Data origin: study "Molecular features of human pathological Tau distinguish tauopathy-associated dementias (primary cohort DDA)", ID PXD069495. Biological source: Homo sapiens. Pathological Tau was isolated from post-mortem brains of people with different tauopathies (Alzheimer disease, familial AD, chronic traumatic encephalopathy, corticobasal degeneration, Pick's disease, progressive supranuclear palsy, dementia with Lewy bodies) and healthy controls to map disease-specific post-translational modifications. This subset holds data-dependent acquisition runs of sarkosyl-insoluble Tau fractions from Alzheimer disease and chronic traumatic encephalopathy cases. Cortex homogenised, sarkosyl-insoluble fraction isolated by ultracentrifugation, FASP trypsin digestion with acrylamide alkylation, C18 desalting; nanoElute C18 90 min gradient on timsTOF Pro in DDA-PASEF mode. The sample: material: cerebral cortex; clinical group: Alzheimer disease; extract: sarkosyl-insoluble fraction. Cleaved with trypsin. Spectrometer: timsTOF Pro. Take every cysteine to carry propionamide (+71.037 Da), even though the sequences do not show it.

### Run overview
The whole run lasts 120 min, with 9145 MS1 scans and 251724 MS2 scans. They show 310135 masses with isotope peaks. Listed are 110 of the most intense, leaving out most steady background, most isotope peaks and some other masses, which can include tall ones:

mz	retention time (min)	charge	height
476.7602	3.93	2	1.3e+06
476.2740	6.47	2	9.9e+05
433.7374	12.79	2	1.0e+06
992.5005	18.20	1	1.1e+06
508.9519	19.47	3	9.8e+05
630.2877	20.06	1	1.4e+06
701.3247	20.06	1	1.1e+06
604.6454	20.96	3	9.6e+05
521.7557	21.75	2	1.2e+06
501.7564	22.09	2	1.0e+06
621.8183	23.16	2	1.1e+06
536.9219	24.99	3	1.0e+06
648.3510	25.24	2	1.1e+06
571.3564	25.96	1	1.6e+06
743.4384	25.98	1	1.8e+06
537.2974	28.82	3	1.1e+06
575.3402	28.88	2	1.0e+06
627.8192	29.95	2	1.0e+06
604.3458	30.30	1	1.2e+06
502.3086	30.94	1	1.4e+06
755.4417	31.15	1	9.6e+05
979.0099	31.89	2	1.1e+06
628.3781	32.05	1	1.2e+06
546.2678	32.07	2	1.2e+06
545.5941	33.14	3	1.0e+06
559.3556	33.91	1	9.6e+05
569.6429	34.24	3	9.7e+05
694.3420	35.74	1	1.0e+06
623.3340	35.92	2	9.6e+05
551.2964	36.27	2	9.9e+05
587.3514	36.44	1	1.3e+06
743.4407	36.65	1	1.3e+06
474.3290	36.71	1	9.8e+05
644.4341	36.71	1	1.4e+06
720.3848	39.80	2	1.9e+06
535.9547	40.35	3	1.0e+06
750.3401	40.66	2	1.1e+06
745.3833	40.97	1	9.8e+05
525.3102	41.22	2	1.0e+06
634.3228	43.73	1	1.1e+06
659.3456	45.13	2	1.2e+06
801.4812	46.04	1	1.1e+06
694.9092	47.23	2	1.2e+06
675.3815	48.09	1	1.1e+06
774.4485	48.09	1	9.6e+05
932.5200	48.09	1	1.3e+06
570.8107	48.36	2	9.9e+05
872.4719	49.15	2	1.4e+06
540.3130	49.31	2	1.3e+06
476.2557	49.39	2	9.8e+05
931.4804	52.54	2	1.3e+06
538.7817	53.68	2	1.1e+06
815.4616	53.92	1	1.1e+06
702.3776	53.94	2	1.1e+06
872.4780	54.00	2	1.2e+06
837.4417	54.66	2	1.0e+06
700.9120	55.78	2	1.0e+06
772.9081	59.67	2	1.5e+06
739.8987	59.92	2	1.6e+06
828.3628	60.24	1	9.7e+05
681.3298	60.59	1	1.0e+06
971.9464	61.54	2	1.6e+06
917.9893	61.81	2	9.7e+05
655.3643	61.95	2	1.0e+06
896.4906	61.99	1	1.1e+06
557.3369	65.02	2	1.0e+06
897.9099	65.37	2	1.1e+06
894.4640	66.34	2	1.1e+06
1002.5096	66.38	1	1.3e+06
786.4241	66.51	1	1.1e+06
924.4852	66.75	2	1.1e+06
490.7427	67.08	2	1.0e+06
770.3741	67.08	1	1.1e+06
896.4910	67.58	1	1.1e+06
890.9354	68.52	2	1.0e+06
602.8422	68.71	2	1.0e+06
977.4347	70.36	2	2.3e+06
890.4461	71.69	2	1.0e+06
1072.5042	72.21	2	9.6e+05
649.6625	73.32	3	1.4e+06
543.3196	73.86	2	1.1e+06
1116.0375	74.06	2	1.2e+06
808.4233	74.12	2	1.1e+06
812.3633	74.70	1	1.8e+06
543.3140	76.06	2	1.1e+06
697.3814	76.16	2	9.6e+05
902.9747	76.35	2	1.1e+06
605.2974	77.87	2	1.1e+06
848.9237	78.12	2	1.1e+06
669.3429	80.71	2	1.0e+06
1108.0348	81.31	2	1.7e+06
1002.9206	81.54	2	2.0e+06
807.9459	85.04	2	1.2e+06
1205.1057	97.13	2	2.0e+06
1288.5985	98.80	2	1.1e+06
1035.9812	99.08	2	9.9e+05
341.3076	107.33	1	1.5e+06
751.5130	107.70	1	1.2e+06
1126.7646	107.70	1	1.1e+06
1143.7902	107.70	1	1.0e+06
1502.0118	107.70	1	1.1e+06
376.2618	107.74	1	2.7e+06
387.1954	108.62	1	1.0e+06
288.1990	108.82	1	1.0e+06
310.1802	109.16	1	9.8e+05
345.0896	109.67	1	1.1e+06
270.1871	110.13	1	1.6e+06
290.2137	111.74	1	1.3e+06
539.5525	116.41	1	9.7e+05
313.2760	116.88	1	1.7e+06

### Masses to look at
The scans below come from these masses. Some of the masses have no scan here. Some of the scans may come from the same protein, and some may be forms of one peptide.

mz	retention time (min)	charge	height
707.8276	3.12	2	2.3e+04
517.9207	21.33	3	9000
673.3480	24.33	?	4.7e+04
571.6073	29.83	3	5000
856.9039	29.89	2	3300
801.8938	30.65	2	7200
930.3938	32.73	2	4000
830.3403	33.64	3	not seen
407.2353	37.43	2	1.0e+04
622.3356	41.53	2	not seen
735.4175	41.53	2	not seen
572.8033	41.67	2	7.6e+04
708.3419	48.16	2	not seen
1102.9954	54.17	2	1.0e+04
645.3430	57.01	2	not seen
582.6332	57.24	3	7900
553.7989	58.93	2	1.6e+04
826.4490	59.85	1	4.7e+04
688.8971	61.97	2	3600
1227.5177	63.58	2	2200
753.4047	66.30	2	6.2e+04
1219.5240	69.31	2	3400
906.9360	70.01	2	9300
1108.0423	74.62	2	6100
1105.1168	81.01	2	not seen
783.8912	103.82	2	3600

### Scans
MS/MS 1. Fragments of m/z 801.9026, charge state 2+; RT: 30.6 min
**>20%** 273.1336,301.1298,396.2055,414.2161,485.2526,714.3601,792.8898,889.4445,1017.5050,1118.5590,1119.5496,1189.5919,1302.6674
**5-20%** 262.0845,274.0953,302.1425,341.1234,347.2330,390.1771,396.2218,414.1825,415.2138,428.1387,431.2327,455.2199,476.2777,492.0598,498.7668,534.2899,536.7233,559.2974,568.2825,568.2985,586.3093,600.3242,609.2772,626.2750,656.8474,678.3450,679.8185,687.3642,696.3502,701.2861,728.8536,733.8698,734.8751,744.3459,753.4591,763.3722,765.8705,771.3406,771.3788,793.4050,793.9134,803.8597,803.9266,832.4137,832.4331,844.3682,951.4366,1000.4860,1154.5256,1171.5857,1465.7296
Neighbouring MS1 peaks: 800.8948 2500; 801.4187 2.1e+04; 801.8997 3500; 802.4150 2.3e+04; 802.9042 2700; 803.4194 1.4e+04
Annotated peaks: [(347.2330, "y3 +TVK"), (476.2777, "y4 +E"), (832.4137, "y7 +PMQ"), (889.4445, "y8 +G"), (1017.5050, "y9 +Q"), (1118.5590, "y10 +T"), (1189.5919, "y11 +A"), (1302.6674, "y12 +I"), (1465.7296, "y13 +Y"), (301.1298, "b2 +HY"), (414.2161, "b3 +I"), (485.2526, "b4 +A"), (586.3093, "b5 +T"), (714.3601, "b6 +Q"), (771.3788, "b7 +G"), (728.8536, "b13^2+"), (1000.4860, "y9-NH3"), (1171.5857, "y11-H2O"), (396.2055, "b3-H2O"), (568.2825, "b5-H2O"), (696.3502, "b6-H2O"), (273.1336, "a2"), (792.8898, "p-H2O^2+"), (414.1825, "int. QGPM")]
Top hit: HYIATQGPMQETVK - 0.99

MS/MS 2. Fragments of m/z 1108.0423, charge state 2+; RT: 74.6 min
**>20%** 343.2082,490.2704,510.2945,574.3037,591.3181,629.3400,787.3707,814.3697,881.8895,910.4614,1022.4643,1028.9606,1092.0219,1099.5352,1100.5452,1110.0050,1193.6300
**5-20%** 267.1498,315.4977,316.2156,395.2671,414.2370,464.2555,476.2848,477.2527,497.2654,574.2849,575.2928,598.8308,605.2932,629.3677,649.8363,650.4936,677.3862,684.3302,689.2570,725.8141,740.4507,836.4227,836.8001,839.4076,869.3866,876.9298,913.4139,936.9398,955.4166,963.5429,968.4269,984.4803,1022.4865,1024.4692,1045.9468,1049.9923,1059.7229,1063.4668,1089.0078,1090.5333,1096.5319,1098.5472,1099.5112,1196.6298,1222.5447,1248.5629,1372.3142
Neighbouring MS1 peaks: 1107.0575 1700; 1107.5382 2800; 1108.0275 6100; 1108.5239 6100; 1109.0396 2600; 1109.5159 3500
Annotated peaks: [(1022.4643, "y8"), (490.2704, "b4"), (591.3181, "b5 +T"), (1193.6300, "b11"), (1099.5352, "p-NH3^2+")]
Top hit: QTLFTPSYGVVPCCTSLEK - 0.60 or anything else - 0.40

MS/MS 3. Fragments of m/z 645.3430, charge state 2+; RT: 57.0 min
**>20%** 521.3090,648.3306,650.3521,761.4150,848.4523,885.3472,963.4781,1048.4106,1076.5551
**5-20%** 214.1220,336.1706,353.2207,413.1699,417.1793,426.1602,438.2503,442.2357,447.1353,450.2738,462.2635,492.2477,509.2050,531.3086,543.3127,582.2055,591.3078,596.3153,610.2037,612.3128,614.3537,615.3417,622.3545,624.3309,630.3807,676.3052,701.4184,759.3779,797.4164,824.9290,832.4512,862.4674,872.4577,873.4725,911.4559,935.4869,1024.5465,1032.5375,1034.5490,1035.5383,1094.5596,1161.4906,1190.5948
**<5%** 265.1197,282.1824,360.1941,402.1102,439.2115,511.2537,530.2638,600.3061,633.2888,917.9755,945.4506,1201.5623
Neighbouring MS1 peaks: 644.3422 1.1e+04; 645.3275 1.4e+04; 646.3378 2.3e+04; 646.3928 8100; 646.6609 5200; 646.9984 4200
Annotated peaks: [(462.2635, "y4"), (591.3078, "y5 +E"), (648.3306, "y6 +G"), (761.4150, "y7 +L"), (848.4523, "y8 +S"), (963.4781, "y9 +D"), (1076.5551, "y10 +L"), (1190.5948, "y11 +N"), (214.1220, "b2 +VN"), (442.2357, "b4 +LD"), (945.4506, "y9-H2O"), (530.2638, "y10-NH3^2+"), (511.2537, "b5-H2O"), (624.3309, "b6-H2O")]
Top hit: VNLDSLGESISR - 0.99

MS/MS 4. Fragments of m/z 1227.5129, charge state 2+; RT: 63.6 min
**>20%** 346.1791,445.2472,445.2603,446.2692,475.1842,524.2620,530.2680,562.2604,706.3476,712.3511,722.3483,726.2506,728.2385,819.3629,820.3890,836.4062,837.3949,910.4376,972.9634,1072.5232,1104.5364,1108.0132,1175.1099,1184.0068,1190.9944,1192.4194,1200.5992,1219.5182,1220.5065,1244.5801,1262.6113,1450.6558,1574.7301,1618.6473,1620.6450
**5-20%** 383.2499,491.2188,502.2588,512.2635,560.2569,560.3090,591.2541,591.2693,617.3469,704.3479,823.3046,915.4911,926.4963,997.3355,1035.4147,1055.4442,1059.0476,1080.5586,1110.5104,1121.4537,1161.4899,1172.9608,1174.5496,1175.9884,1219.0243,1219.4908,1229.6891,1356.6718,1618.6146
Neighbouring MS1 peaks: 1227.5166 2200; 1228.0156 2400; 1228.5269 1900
Annotated peaks: [(726.2506, "y5"), (1192.4194, "y9"), (1618.6473, "y13"), (346.1791, "b3 +TIM"), (445.2472, "b4 +V"), (722.3483, "b6 +NY"), (836.4062, "b7 +N"), (1262.6113, "b11"), (704.3479, "b6-H2O"), (819.3629, "b7-NH3"), (1244.5801, "b11-H2O"), (1219.0243, "p-NH3^2+"), (1219.5182, "p-NH3^2+ iso1")]
Top hit: TIMVNYNPETVSTDYDM[Oxidation]CDR - 0.90

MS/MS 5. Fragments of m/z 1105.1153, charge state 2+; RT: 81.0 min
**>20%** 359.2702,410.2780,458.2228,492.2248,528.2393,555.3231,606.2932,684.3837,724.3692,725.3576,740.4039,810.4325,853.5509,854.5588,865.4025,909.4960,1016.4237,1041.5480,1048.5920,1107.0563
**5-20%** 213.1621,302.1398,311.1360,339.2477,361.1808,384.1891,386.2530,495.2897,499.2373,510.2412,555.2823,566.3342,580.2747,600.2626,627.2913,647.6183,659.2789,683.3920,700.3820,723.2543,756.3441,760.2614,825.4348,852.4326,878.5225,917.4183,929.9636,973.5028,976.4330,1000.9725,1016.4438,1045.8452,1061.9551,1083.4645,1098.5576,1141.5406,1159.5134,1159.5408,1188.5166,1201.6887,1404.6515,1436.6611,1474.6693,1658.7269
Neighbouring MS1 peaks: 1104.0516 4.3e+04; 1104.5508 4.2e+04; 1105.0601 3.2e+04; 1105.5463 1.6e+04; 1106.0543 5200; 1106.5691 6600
Annotated peaks: [(359.2702, "y3 +VIK"), (853.5509, "y8"), (1048.5920, "y20^2+"), (458.2228, "b4"), (555.2823, "b5 +P"), (810.4325, "b8 +LAA"), (909.4960, "b9 +V"), (302.1398, "a3"), (854.5588, "y8 iso1")]
Top hit: [Acetyl]-ASEKPLAAVTCTAPVNIAVIK - 0.90

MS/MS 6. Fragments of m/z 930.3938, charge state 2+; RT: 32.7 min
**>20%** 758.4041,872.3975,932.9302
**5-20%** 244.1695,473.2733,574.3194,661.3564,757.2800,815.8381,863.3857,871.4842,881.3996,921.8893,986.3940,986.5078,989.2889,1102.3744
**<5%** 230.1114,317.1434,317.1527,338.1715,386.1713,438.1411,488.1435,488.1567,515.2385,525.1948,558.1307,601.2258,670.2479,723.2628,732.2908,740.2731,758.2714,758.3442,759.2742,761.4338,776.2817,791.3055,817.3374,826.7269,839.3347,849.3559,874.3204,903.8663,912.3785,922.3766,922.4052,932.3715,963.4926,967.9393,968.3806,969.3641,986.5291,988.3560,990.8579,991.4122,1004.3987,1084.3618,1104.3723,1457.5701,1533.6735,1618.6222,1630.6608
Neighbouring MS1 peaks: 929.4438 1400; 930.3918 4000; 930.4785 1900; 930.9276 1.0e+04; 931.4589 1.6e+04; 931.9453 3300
Annotated peaks: [(244.1695, "y2 +PK"), (473.2733, "y4 +TQ"), (574.3194, "y5 +T"), (661.3564, "y6 +S"), (758.4041, "y7 +P"), (871.4842, "y8 +L"), (986.5078, "y9 +D"), (1630.6608, "y14"), (815.8381, "y14^2+"), (230.1114, "b2 +TQ"), (317.1434, "b3 +S"), (989.2889, "b8"), (1102.3744, "b9 +L"), (386.1713, "b4-H3PO4"), (776.2817, "b7-H3PO4"), (1004.3987, "b9-H3PO4"), (1084.3618, "b9-H2O"), (881.3996, "p-H3PO4^2+"), (921.8893, "p-NH3^2+")]
Top hit: TQSS[Phospho]SCEDLPSTTQPK - 0.60 or TQSSS[Phospho]CEDLPSTTQPK - 0.35

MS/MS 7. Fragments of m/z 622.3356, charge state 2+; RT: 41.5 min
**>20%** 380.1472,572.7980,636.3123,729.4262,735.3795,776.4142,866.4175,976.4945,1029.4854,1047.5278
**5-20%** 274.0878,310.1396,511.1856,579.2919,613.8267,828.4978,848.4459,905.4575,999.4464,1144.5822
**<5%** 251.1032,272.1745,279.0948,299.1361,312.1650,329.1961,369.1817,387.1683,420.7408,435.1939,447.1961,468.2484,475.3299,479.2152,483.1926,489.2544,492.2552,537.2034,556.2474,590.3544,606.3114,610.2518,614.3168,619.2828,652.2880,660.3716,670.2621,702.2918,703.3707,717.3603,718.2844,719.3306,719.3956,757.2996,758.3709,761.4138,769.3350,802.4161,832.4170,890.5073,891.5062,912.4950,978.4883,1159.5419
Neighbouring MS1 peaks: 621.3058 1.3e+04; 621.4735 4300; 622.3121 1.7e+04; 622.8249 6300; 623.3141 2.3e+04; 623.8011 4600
Annotated peaks: [(475.3299, "y4"), (590.3544, "y5 +D"), (719.3956, "y6 +E"), (776.4142, "y7 +G"), (905.4575, "y8 +E"), (976.4945, "y9 +A"), (1047.5278, "y10 +A"), (1144.5822, "y11 +P"), (572.7980, "y11^2+"), (468.2484, "b5"), (769.3350, "b8 +GED"), (613.8267, "p-NH3^2+")]
Top hit: VPAAEGEDSLKK - 0.99

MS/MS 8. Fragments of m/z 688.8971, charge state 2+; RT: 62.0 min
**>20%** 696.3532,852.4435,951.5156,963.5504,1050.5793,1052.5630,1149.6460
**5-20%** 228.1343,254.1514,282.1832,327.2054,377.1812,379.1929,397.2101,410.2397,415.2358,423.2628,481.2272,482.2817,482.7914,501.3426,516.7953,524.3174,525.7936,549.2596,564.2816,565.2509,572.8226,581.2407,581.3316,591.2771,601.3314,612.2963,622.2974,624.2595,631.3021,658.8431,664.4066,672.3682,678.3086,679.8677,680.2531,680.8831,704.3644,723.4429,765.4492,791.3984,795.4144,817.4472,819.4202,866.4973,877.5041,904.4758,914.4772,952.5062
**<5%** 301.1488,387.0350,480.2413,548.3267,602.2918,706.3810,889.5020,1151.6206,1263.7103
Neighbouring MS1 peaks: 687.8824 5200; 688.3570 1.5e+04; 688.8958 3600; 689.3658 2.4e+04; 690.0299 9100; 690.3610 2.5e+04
Annotated peaks: [(501.3426, "y4"), (664.4066, "y5 +Y"), (765.4492, "y6 +T"), (866.4973, "y7 +T"), (963.5504, "y8 +P"), (482.2817, "y8^2+"), (1050.5793, "y9 +S"), (525.7936, "y9^2+"), (1149.6460, "y10 +V"), (1263.7103, "y11 +N"), (228.1343, "b2 +IN"), (327.2054, "b3 +V"), (516.7953, "y9-H2O^2+"), (397.2101, "b4-NH3"), (696.3532, "b7-NH3"), (301.1488, "int. NVS"), (591.2771, "int. PTTYQ"), (704.3644, "int. PTTYQL")]
Top hit: INVSPTTYQLLK - 0.99

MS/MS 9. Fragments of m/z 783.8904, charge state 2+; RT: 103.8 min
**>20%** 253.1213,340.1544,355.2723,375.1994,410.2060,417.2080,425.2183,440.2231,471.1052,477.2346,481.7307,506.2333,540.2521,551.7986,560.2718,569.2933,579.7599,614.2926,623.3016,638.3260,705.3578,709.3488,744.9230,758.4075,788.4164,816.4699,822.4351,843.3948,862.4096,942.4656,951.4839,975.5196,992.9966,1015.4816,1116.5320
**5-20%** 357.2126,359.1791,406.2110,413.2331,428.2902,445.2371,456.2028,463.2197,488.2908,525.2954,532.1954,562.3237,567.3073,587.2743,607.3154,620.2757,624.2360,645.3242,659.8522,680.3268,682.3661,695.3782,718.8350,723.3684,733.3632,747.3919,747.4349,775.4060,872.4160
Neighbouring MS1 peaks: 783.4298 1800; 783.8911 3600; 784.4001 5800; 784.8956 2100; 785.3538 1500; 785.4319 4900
Annotated peaks: [(253.1213, "y2 +SF"), (340.1544, "y3 +S"), (410.2060, "b3 +FVY"), (638.3260, "b5 +EV"), (709.3488, "b6 +A"), (822.4351, "b7 +L"), (951.4839, "b8 +E"), (463.2197, "int. YEVA"), (477.2346, "int. ALEY")]
Top hit: FVYEVALEYLSSF - 0.99

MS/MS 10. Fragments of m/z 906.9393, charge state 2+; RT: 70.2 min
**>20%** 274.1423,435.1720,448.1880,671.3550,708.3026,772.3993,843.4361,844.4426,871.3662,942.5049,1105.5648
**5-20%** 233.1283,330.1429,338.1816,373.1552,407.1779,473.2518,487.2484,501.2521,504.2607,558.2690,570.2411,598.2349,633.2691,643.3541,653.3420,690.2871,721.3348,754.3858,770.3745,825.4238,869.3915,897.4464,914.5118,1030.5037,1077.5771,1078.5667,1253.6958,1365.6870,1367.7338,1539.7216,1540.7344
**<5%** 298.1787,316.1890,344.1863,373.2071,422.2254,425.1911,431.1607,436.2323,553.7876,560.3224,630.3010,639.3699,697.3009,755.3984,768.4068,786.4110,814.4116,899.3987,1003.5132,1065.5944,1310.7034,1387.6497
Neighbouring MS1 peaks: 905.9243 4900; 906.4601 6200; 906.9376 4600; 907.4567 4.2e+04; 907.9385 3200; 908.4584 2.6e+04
Annotated peaks: [(274.1423, "y3 +PTG"), (448.1880, "y4 +C"), (708.3026, "y6 +PY"), (871.3662, "y7 +Y"), (338.1816, "b3 +SHL"), (501.2521, "b4 +Y"), (558.2690, "b5 +G"), (671.3550, "b6 +I"), (772.3993, "b7 +T"), (843.4361, "b8 +A"), (422.2254, "b8^2+"), (942.5049, "b9 +V"), (1105.5648, "b10 +Y"), (1365.6870, "b12 +PY"), (1539.7216, "b13 +C"), (770.3745, "b13^2+"), (690.2871, "y6-H2O"), (653.3420, "b6-H2O"), (754.3858, "b7-H2O"), (825.4238, "b8-H2O"), (473.2518, "a4"), (643.3541, "a6"), (914.5118, "a9"), (1077.5771, "a10"), (373.1552, "int. CPT"), (435.1720, "int. PYC"), (598.2349, "int. YPYC"), (633.2691, "int. PYCPT"), (844.4426, "b8 iso1"), (1540.7344, "b13 iso1")]
Top hit: SHLYGITAVYPYCPTG - 0.99

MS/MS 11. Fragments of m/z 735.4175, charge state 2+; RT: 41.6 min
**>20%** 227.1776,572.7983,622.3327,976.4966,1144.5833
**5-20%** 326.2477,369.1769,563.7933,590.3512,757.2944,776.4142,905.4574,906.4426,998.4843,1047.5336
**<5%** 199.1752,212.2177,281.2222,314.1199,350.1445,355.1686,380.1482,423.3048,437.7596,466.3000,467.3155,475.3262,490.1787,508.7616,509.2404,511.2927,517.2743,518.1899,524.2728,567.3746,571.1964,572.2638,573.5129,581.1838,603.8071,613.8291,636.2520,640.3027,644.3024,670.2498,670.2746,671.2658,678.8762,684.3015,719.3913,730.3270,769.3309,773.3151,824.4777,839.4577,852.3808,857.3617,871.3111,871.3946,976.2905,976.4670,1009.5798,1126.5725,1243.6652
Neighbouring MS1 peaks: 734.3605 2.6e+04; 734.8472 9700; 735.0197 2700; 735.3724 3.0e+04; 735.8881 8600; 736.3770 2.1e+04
Against scan 7, this peptide measures about 226.16 Da heavier. Recurring here: that scan's y5, y6, y7, y8, y9, y10, y11 and y11^2+.
Annotated peaks: [(475.3262, "y4"), (590.3512, "y5 +D"), (719.3913, "y6 +E"), (776.4142, "y7 +G"), (905.4574, "y8 +E"), (976.4966, "y9 +A"), (1047.5336, "y10 +A"), (524.2728, "y10^2+"), (1144.5833, "y11 +P"), (572.7983, "y11^2+"), (1243.6652, "y12 +V"), (622.3327, "y12^2+"), (678.8762, "y13^2+ +L"), (227.1776, "b2 +LL"), (326.2477, "b3 +V"), (423.3048, "b4 +P"), (1126.5725, "y11-H2O"), (563.7933, "y11-H2O^2+"), (369.1769, "int. PAAE")]
Top hit: LLVPAAEGEDSLKK - 0.99

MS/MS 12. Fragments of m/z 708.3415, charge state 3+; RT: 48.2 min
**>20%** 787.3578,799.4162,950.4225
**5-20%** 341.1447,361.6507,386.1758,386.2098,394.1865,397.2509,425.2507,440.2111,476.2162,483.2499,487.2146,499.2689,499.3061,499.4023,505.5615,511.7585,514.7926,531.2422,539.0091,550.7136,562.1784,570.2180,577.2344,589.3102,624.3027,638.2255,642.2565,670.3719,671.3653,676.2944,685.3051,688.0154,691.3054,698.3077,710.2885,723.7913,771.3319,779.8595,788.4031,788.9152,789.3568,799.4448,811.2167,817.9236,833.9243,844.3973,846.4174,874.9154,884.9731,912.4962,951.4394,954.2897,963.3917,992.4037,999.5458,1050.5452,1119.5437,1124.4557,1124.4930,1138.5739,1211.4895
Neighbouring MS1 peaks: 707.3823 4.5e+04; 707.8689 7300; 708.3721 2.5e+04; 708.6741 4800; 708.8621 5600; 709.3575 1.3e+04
Annotated peaks: [(787.3578, "y7"), (394.1865, "y7^2+"), (950.4225, "y8 +Y"), (1124.4557, "y9 +C"), (1211.4895, "y10 +S"), (670.3719, "b6"), (799.4162, "b7 +E"), (912.4962, "b8 +I"), (999.5458, "b9 +S"), (341.1447, "int. PEN")]
Top hit: AKEVLEEISCYPENNDAK - 0.90

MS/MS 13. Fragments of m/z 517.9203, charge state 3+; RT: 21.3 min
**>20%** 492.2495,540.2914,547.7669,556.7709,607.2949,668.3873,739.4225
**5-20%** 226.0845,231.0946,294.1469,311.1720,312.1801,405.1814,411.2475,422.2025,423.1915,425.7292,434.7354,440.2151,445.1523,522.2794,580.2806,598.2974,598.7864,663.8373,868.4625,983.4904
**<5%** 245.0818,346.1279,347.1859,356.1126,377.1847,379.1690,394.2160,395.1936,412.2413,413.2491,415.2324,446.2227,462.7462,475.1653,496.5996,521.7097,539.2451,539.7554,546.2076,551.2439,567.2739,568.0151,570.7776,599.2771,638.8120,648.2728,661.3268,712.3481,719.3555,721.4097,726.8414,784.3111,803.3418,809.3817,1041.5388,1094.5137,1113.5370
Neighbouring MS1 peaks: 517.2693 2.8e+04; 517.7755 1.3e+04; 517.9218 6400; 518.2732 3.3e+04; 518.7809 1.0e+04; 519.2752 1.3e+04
Annotated peaks: [(312.1801, "y2 +HR"), (411.2475, "y3 +V"), (540.2914, "y4 +E"), (668.3873, "y5 +K"), (739.4225, "y6 +A"), (868.4625, "y7 +E"), (434.7354, "y7^2+"), (983.4904, "y8 +D"), (492.2495, "y8^2+"), (556.7709, "y9^2+ +E"), (607.2949, "y10^2+ +T"), (663.8373, "y11^2+ +I"), (226.0845, "b2 +[Glu->pyro-Glu]-EN"), (440.2151, "b4 +IT"), (394.2160, "y3-NH3"), (522.2794, "y4-H2O"), (721.4097, "y6-H2O"), (425.7292, "y7-H2O^2+"), (1094.5137, "y9-H2O"), (547.7669, "y9-H2O^2+"), (598.7864, "y10-NH3^2+"), (712.3481, "y12-NH3^2+"), (422.2025, "b4-H2O"), (423.1915, "b4-NH3"), (551.2439, "b5-H2O"), (311.1720, "a3"), (346.1279, "int. TED"), (475.1653, "int. TEDE")]
Top hit: [Glu->pyro-Glu]-ENITEDEAKEVHR - 0.75 or anything else - 0.25

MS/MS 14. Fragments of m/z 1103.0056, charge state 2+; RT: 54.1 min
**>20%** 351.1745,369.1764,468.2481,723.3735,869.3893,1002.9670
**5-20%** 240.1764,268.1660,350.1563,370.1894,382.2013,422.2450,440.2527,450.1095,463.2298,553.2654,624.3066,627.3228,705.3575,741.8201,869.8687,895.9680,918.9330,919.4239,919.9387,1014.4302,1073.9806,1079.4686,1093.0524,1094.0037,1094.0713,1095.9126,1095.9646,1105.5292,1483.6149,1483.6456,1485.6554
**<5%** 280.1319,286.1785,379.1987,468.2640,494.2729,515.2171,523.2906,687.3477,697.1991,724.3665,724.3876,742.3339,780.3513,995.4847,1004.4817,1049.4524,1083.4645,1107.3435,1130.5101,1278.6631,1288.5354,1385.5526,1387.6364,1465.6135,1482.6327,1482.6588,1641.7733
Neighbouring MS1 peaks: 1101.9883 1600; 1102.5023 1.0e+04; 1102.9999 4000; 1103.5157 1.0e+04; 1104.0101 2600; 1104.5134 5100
Annotated peaks: [(780.3513, "y8"), (1288.5354, "y12"), (1482.6327, "y14 +PP"), (741.8201, "y14^2+"), (869.3893, "y17^2+ +PSA"), (918.9330, "y18^2+ +V"), (1002.9670, "y20^2+ +PA"), (369.1764, "b4"), (468.2481, "b5 +V"), (723.3735, "b8 +PSA"), (1465.6135, "y14-NH3"), (280.1319, "b3-H2O"), (705.3575, "b8-H2O"), (440.2527, "a5"), (1094.0037, "p-H2O^2+"), (268.1660, "int. PAV"), (523.2906, "int. PAVPSA")]
Top hit: EAPAVPSAPPSYEEATSGEGMK - 0.90

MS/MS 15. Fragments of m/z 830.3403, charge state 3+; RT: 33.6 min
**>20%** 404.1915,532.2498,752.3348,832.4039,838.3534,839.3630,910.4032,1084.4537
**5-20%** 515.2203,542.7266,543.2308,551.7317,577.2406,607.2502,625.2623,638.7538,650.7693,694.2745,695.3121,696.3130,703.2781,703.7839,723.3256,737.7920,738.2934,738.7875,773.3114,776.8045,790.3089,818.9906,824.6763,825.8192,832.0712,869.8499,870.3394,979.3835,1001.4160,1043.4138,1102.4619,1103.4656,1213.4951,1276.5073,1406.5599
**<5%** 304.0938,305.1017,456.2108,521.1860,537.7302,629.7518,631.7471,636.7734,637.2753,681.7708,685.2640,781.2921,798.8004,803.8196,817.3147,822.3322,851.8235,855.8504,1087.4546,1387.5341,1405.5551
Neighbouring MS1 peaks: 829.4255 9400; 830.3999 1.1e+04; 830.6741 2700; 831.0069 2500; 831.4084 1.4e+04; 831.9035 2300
Annotated peaks: [(404.1915, "y4"), (532.2498, "y5 +Q"), (695.3121, "y6 +Y"), (752.3348, "y7 +G"), (839.3630, "y8 +S"), (910.4032, "y9 +A"), (1084.4537, "y10 +C"), (542.7266, "y10^2+"), (1213.4951, "y11 +E"), (607.2502, "y11^2+"), (1387.5341, "y12 +C"), (694.2745, "y12^2+"), (723.3256, "b7"), (838.3534, "b8 +D"), (1001.4160, "b9 +Y"), (1102.4619, "b10 +T"), (551.7317, "b10^2+"), (1276.5073, "b11 +C"), (638.7538, "b11^2+"), (1405.5551, "b12 +E"), (703.2781, "b12^2+"), (790.3089, "b13^2+ +C"), (825.8192, "b14^2+ +A"), (979.3835, "b17^2+ +SGY"), (1043.4138, "b18^2+ +Q"), (515.2203, "y5-NH3"), (822.3322, "y8-NH3"), (685.2640, "y12-H2O^2+"), (817.3147, "y14-H2O^2+"), (629.7518, "b11-H2O^2+"), (781.2921, "b13-H2O^2+"), (703.7839, "b12^2+ iso1"), (1103.4656, "b10 iso1"), (1406.5599, "b12 iso1")]
Top hit: CHPGTGVDYTCECASGYQGDGR - 0.99

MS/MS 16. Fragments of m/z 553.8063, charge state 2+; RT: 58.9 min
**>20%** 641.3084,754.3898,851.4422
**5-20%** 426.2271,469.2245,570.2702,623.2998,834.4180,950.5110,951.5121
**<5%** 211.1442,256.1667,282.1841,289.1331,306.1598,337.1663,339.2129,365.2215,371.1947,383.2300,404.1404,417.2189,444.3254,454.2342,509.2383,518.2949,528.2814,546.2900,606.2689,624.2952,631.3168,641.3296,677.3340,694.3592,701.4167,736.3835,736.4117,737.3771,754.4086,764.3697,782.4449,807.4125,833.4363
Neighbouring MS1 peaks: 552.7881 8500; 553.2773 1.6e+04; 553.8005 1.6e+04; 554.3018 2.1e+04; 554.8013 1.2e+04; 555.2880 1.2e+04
Annotated peaks: [(306.1598, "y2 +MR"), (469.2245, "y3 +Y"), (570.2702, "y4 +T"), (641.3084, "y5 +A"), (754.3898, "y6 +L"), (851.4422, "y7 +P"), (426.2271, "y7^2+"), (950.5110, "y8 +V"), (256.1667, "b3 +GVV"), (289.1331, "y2-NH3"), (623.2998, "y5-H2O"), (736.3835, "y6-H2O"), (737.3771, "y6-NH3"), (833.4363, "y7-H2O"), (834.4180, "y7-NH3"), (417.2189, "y7-H2O^2+"), (211.1442, "int. PL"), (282.1841, "int. PLA"), (383.2300, "int. PLAT"), (546.2900, "int. PLATY"), (677.3340, "int. PLATYM"), (951.5121, "y8 iso1")]
Top hit: GVVPLATYMR - 0.99

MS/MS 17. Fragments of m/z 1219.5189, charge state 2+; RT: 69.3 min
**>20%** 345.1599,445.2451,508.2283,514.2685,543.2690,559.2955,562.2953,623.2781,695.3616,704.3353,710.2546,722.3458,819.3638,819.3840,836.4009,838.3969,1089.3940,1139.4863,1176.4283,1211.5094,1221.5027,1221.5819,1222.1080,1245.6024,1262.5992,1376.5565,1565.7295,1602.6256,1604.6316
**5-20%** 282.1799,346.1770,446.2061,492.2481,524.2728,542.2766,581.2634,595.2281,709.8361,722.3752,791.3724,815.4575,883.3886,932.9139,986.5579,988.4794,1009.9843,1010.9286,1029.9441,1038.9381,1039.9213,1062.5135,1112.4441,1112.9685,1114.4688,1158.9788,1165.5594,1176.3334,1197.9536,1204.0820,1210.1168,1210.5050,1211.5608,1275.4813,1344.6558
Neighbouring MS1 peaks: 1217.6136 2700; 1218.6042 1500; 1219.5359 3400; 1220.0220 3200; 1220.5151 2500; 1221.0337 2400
Compared with scan 4, this peptide measures about 15.99 Da lighter. The peaks in common include scan 4's b3, b4, b6, b7 and b11. Moved by the same mass: scan 4's y5 to 710.2546, y9 to 1176.4283, y13 to 1602.6256.
Annotated peaks: [(595.2281, "y4"), (710.2546, "y5 +D"), (1089.3940, "y8 +TDY"), (1176.4283, "y9 +S"), (1275.4813, "y10 +V"), (1376.5565, "y11 +T"), (1602.6256, "y13 +PE"), (1112.4441, "y18^2+"), (346.1770, "b3 +TIM"), (445.2451, "b4 +V"), (559.2955, "b5 +N"), (722.3458, "b6 +Y"), (836.4009, "b7 +N"), (1262.5992, "b11"), (1565.7295, "b14 +STD"), (704.3353, "b6-H2O"), (819.3638, "b7-NH3"), (1245.6024, "b11-NH3"), (1210.5050, "p-H2O^2+")]
Top hit: TIMVNYNPETVSTDYDMCDR - 0.99

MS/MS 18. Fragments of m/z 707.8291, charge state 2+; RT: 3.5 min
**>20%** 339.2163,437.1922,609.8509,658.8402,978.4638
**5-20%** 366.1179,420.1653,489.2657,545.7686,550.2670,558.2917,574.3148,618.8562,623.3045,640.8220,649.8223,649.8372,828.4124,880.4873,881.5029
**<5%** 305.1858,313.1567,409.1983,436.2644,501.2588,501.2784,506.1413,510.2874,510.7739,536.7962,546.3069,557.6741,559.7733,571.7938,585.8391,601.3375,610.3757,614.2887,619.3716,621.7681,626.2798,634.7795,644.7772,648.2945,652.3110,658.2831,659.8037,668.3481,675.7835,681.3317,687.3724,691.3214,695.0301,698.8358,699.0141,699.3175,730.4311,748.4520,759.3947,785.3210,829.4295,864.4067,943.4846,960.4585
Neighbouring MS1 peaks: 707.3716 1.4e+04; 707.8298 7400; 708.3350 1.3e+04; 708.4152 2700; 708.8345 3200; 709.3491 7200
Annotated peaks: none made
Top hit: unknown

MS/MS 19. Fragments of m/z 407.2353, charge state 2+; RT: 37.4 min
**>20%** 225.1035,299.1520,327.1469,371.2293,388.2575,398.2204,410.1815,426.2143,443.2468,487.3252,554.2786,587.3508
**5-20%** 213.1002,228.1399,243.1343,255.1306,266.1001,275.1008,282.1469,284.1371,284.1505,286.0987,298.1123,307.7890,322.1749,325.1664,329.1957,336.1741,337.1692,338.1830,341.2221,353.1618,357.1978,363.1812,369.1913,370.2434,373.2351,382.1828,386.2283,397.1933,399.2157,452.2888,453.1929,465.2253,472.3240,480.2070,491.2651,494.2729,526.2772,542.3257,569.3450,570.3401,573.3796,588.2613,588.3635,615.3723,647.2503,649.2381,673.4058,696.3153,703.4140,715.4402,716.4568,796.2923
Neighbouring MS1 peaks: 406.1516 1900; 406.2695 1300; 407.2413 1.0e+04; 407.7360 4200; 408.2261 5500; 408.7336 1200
Annotated peaks: [(388.2575, "y3 +QLK"), (487.3252, "y4 +V"), (673.4058, "y5 +W"), (327.1469, "b3 +GT[Dehydrated]W"), (426.2143, "b4 +V"), (554.2786, "b5 +Q"), (370.2434, "y3-H2O"), (371.2293, "y3-NH3"), (299.1520, "a3"), (398.2204, "a4"), (526.2772, "a5"), (341.2221, "int. VQL"), (369.1913, "int. T[Dehydrated]WV")]
Top hit: GT[Dehydrated]WVQLK - 0.85 or anything else - 0.15

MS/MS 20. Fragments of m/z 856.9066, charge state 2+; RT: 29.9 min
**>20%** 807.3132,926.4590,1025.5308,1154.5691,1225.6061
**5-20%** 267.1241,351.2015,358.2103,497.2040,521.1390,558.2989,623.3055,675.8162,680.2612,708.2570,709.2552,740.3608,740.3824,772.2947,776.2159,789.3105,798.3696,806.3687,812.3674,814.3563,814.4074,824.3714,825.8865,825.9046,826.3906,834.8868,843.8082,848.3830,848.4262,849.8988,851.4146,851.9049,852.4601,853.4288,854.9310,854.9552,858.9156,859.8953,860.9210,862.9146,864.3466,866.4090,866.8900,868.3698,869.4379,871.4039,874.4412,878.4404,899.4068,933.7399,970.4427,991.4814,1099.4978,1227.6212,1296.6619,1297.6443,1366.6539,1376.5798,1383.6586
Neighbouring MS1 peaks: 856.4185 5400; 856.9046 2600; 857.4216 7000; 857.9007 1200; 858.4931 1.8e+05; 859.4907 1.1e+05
Annotated peaks: [(351.2015, "y3 +FGK"), (812.3674, "y6 +CTW"), (899.4068, "y7 +S"), (970.4427, "y8 +A"), (806.3687, "y13^2+"), (358.2103, "b3 +TKQ"), (814.4074, "b7"), (848.3830, "p-NH3^2+")]
Top hit: TKQEQQASCTWFGK - 0.90

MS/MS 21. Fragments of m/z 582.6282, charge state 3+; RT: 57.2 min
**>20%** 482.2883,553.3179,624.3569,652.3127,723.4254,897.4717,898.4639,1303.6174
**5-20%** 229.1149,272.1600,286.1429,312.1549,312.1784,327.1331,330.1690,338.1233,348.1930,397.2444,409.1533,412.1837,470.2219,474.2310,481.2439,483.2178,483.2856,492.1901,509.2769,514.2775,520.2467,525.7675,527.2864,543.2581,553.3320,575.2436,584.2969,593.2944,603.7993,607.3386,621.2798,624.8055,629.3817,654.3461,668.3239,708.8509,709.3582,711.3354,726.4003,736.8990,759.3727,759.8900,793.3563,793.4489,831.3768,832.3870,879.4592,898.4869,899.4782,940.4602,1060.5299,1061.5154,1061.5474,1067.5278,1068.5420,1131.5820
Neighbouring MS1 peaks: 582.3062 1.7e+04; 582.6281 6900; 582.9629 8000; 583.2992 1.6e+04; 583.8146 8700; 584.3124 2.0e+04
Annotated peaks: [(312.1784, "y2 +HR"), (482.2883, "y4 +GL"), (553.3179, "y5 +A"), (624.3569, "y6 +A"), (723.4254, "y7 +V"), (897.4717, "y8 +C"), (1060.5299, "y9 +Y"), (1131.5820, "y10 +A"), (1303.6174, "y12 +GD"), (652.3127, "y12^2+"), (708.8509, "y13^2+ +I"), (759.3727, "y14^2+ +T"), (229.1149, "b2 +VE"), (330.1690, "b3 +T"), (607.3386, "y6-NH3"), (312.1549, "b3-H2O"), (668.3239, "b7-H2O"), (831.3768, "b8-H2O"), (272.1600, "int. TIG"), (409.1533, "int. AYC"), (709.3582, "y13^2+ iso1")]
Top hit: VETIGDAYCVAAGLHR - 0.99

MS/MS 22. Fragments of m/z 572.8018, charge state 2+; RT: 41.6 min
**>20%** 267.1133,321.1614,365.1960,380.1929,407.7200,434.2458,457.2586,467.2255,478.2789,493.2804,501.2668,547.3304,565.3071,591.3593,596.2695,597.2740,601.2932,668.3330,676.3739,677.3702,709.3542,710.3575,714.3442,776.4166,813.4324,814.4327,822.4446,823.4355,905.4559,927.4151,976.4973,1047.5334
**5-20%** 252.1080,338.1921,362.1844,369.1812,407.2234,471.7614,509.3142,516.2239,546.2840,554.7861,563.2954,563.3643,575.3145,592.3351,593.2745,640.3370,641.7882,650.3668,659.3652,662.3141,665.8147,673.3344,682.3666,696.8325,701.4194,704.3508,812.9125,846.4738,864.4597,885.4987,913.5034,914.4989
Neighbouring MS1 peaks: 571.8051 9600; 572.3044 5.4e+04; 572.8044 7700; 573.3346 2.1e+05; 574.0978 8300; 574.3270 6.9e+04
Relative to scan 7, this peptide measures about 99.07 Da lighter. Shared peaks include scan 7's y7, y8, y9 and y10. Moved by the same mass: that scan's b5 to 369.1812 (b4 here).
Annotated peaks: [(776.4166, "y7"), (905.4559, "y8 +E"), (976.4973, "y9 +A"), (1047.5334, "y10 +A"), (369.1812, "b4")]
Top hit: PAAEGEDSLKK - 0.70 or anything else - 0.30

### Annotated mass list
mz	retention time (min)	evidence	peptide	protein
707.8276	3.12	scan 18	unknown	-
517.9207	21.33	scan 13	[Glu->pyro-Glu]-ENITEDEAKEVHR (uncertain)	BROX, if the peptide is right
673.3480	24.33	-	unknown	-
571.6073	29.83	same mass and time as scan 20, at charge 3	TKQEQQASCTWFGK	CASK
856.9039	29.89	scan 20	TKQEQQASCTWFGK	CASK
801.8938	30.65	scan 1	HYIATQGPMQETVK	PTPRT
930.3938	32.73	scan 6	TQSS[Phospho]SCEDLPSTTQPK (site uncertain)	a variant or close relative of CASK
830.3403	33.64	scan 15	CHPGTGVDYTCECASGYQGDGR	NID2
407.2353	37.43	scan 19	GT[Dehydrated]WVQLK	RPL21
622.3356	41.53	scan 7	VPAAEGEDSLKK	QKI
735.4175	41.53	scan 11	LLVPAAEGEDSLKK	QKI
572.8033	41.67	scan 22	PAAEGEDSLKK (uncertain)	QKI, if the peptide is right
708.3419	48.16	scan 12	AKEVLEEISCYPENNDAK	CASK
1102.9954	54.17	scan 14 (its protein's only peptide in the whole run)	EAPAVPSAPPSYEEATSGEGMK	FAIM2 (rests on one peptide)
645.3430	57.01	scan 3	VNLDSLGESISR	GUCY1A2
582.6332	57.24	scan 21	VETIGDAYCVAAGLHR	GUCY1A2
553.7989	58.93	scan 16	GVVPLATYMR	RPL21
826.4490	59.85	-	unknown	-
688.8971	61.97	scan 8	INVSPTTYQLLK	GUCY1A2
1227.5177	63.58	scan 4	TIMVNYNPETVSTDYDM[Oxidation]CDR	CAD
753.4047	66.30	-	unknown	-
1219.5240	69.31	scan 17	TIMVNYNPETVSTDYDMCDR	CAD
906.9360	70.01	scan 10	SHLYGITAVYPYCPTG	NID2
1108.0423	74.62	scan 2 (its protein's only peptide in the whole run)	QTLFTPSYGVVPCCTSLEK (uncertain)	FBXL18, if the peptide is right (rests on one peptide)
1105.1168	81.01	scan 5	[Acetyl]-ASEKPLAAVTCTAPVNIAVIK	MVD
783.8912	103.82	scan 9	FVYEVALEYLSSF	PTPRT

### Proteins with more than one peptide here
- Scans 1 and 9: 2 peptides of Receptor-type tyrosine-protein phosphatase T (PTPRT, O14522). These scans cover residues 956-969 and 1429-1441 of its 1441 residues.
- Scans 3, 8 and 21: 3 peptides of Guanylate cyclase soluble subunit alpha-2 (GUCY1A2, P33402). These scans cover residues 85-96, 565-580 and 656-667 of its 732 residues.
- Scans 6, 12 and 20: 3 peptides of Peripheral plasma membrane protein CASK (CASK, O14936) or of its close relatives.
- Scans 7 and 11: 2 peptides of KH domain-containing RNA-binding protein QKI (QKI, Q96PU8). These scans cover residues 178-191 of its 341 residues. Scan 22 may belong here too.
- Scans 10 and 15: 2 peptides of Nidogen-2 (NID2, Q14112). These scans cover residues 776-797 and 1358-1373 of its 1375 residues.
- Scans 16 and 19: 2 peptides of Large ribosomal subunit protein eL21 (RPL21, P46778). These scans cover residues 23-32 and 123-129 of its 160 residues.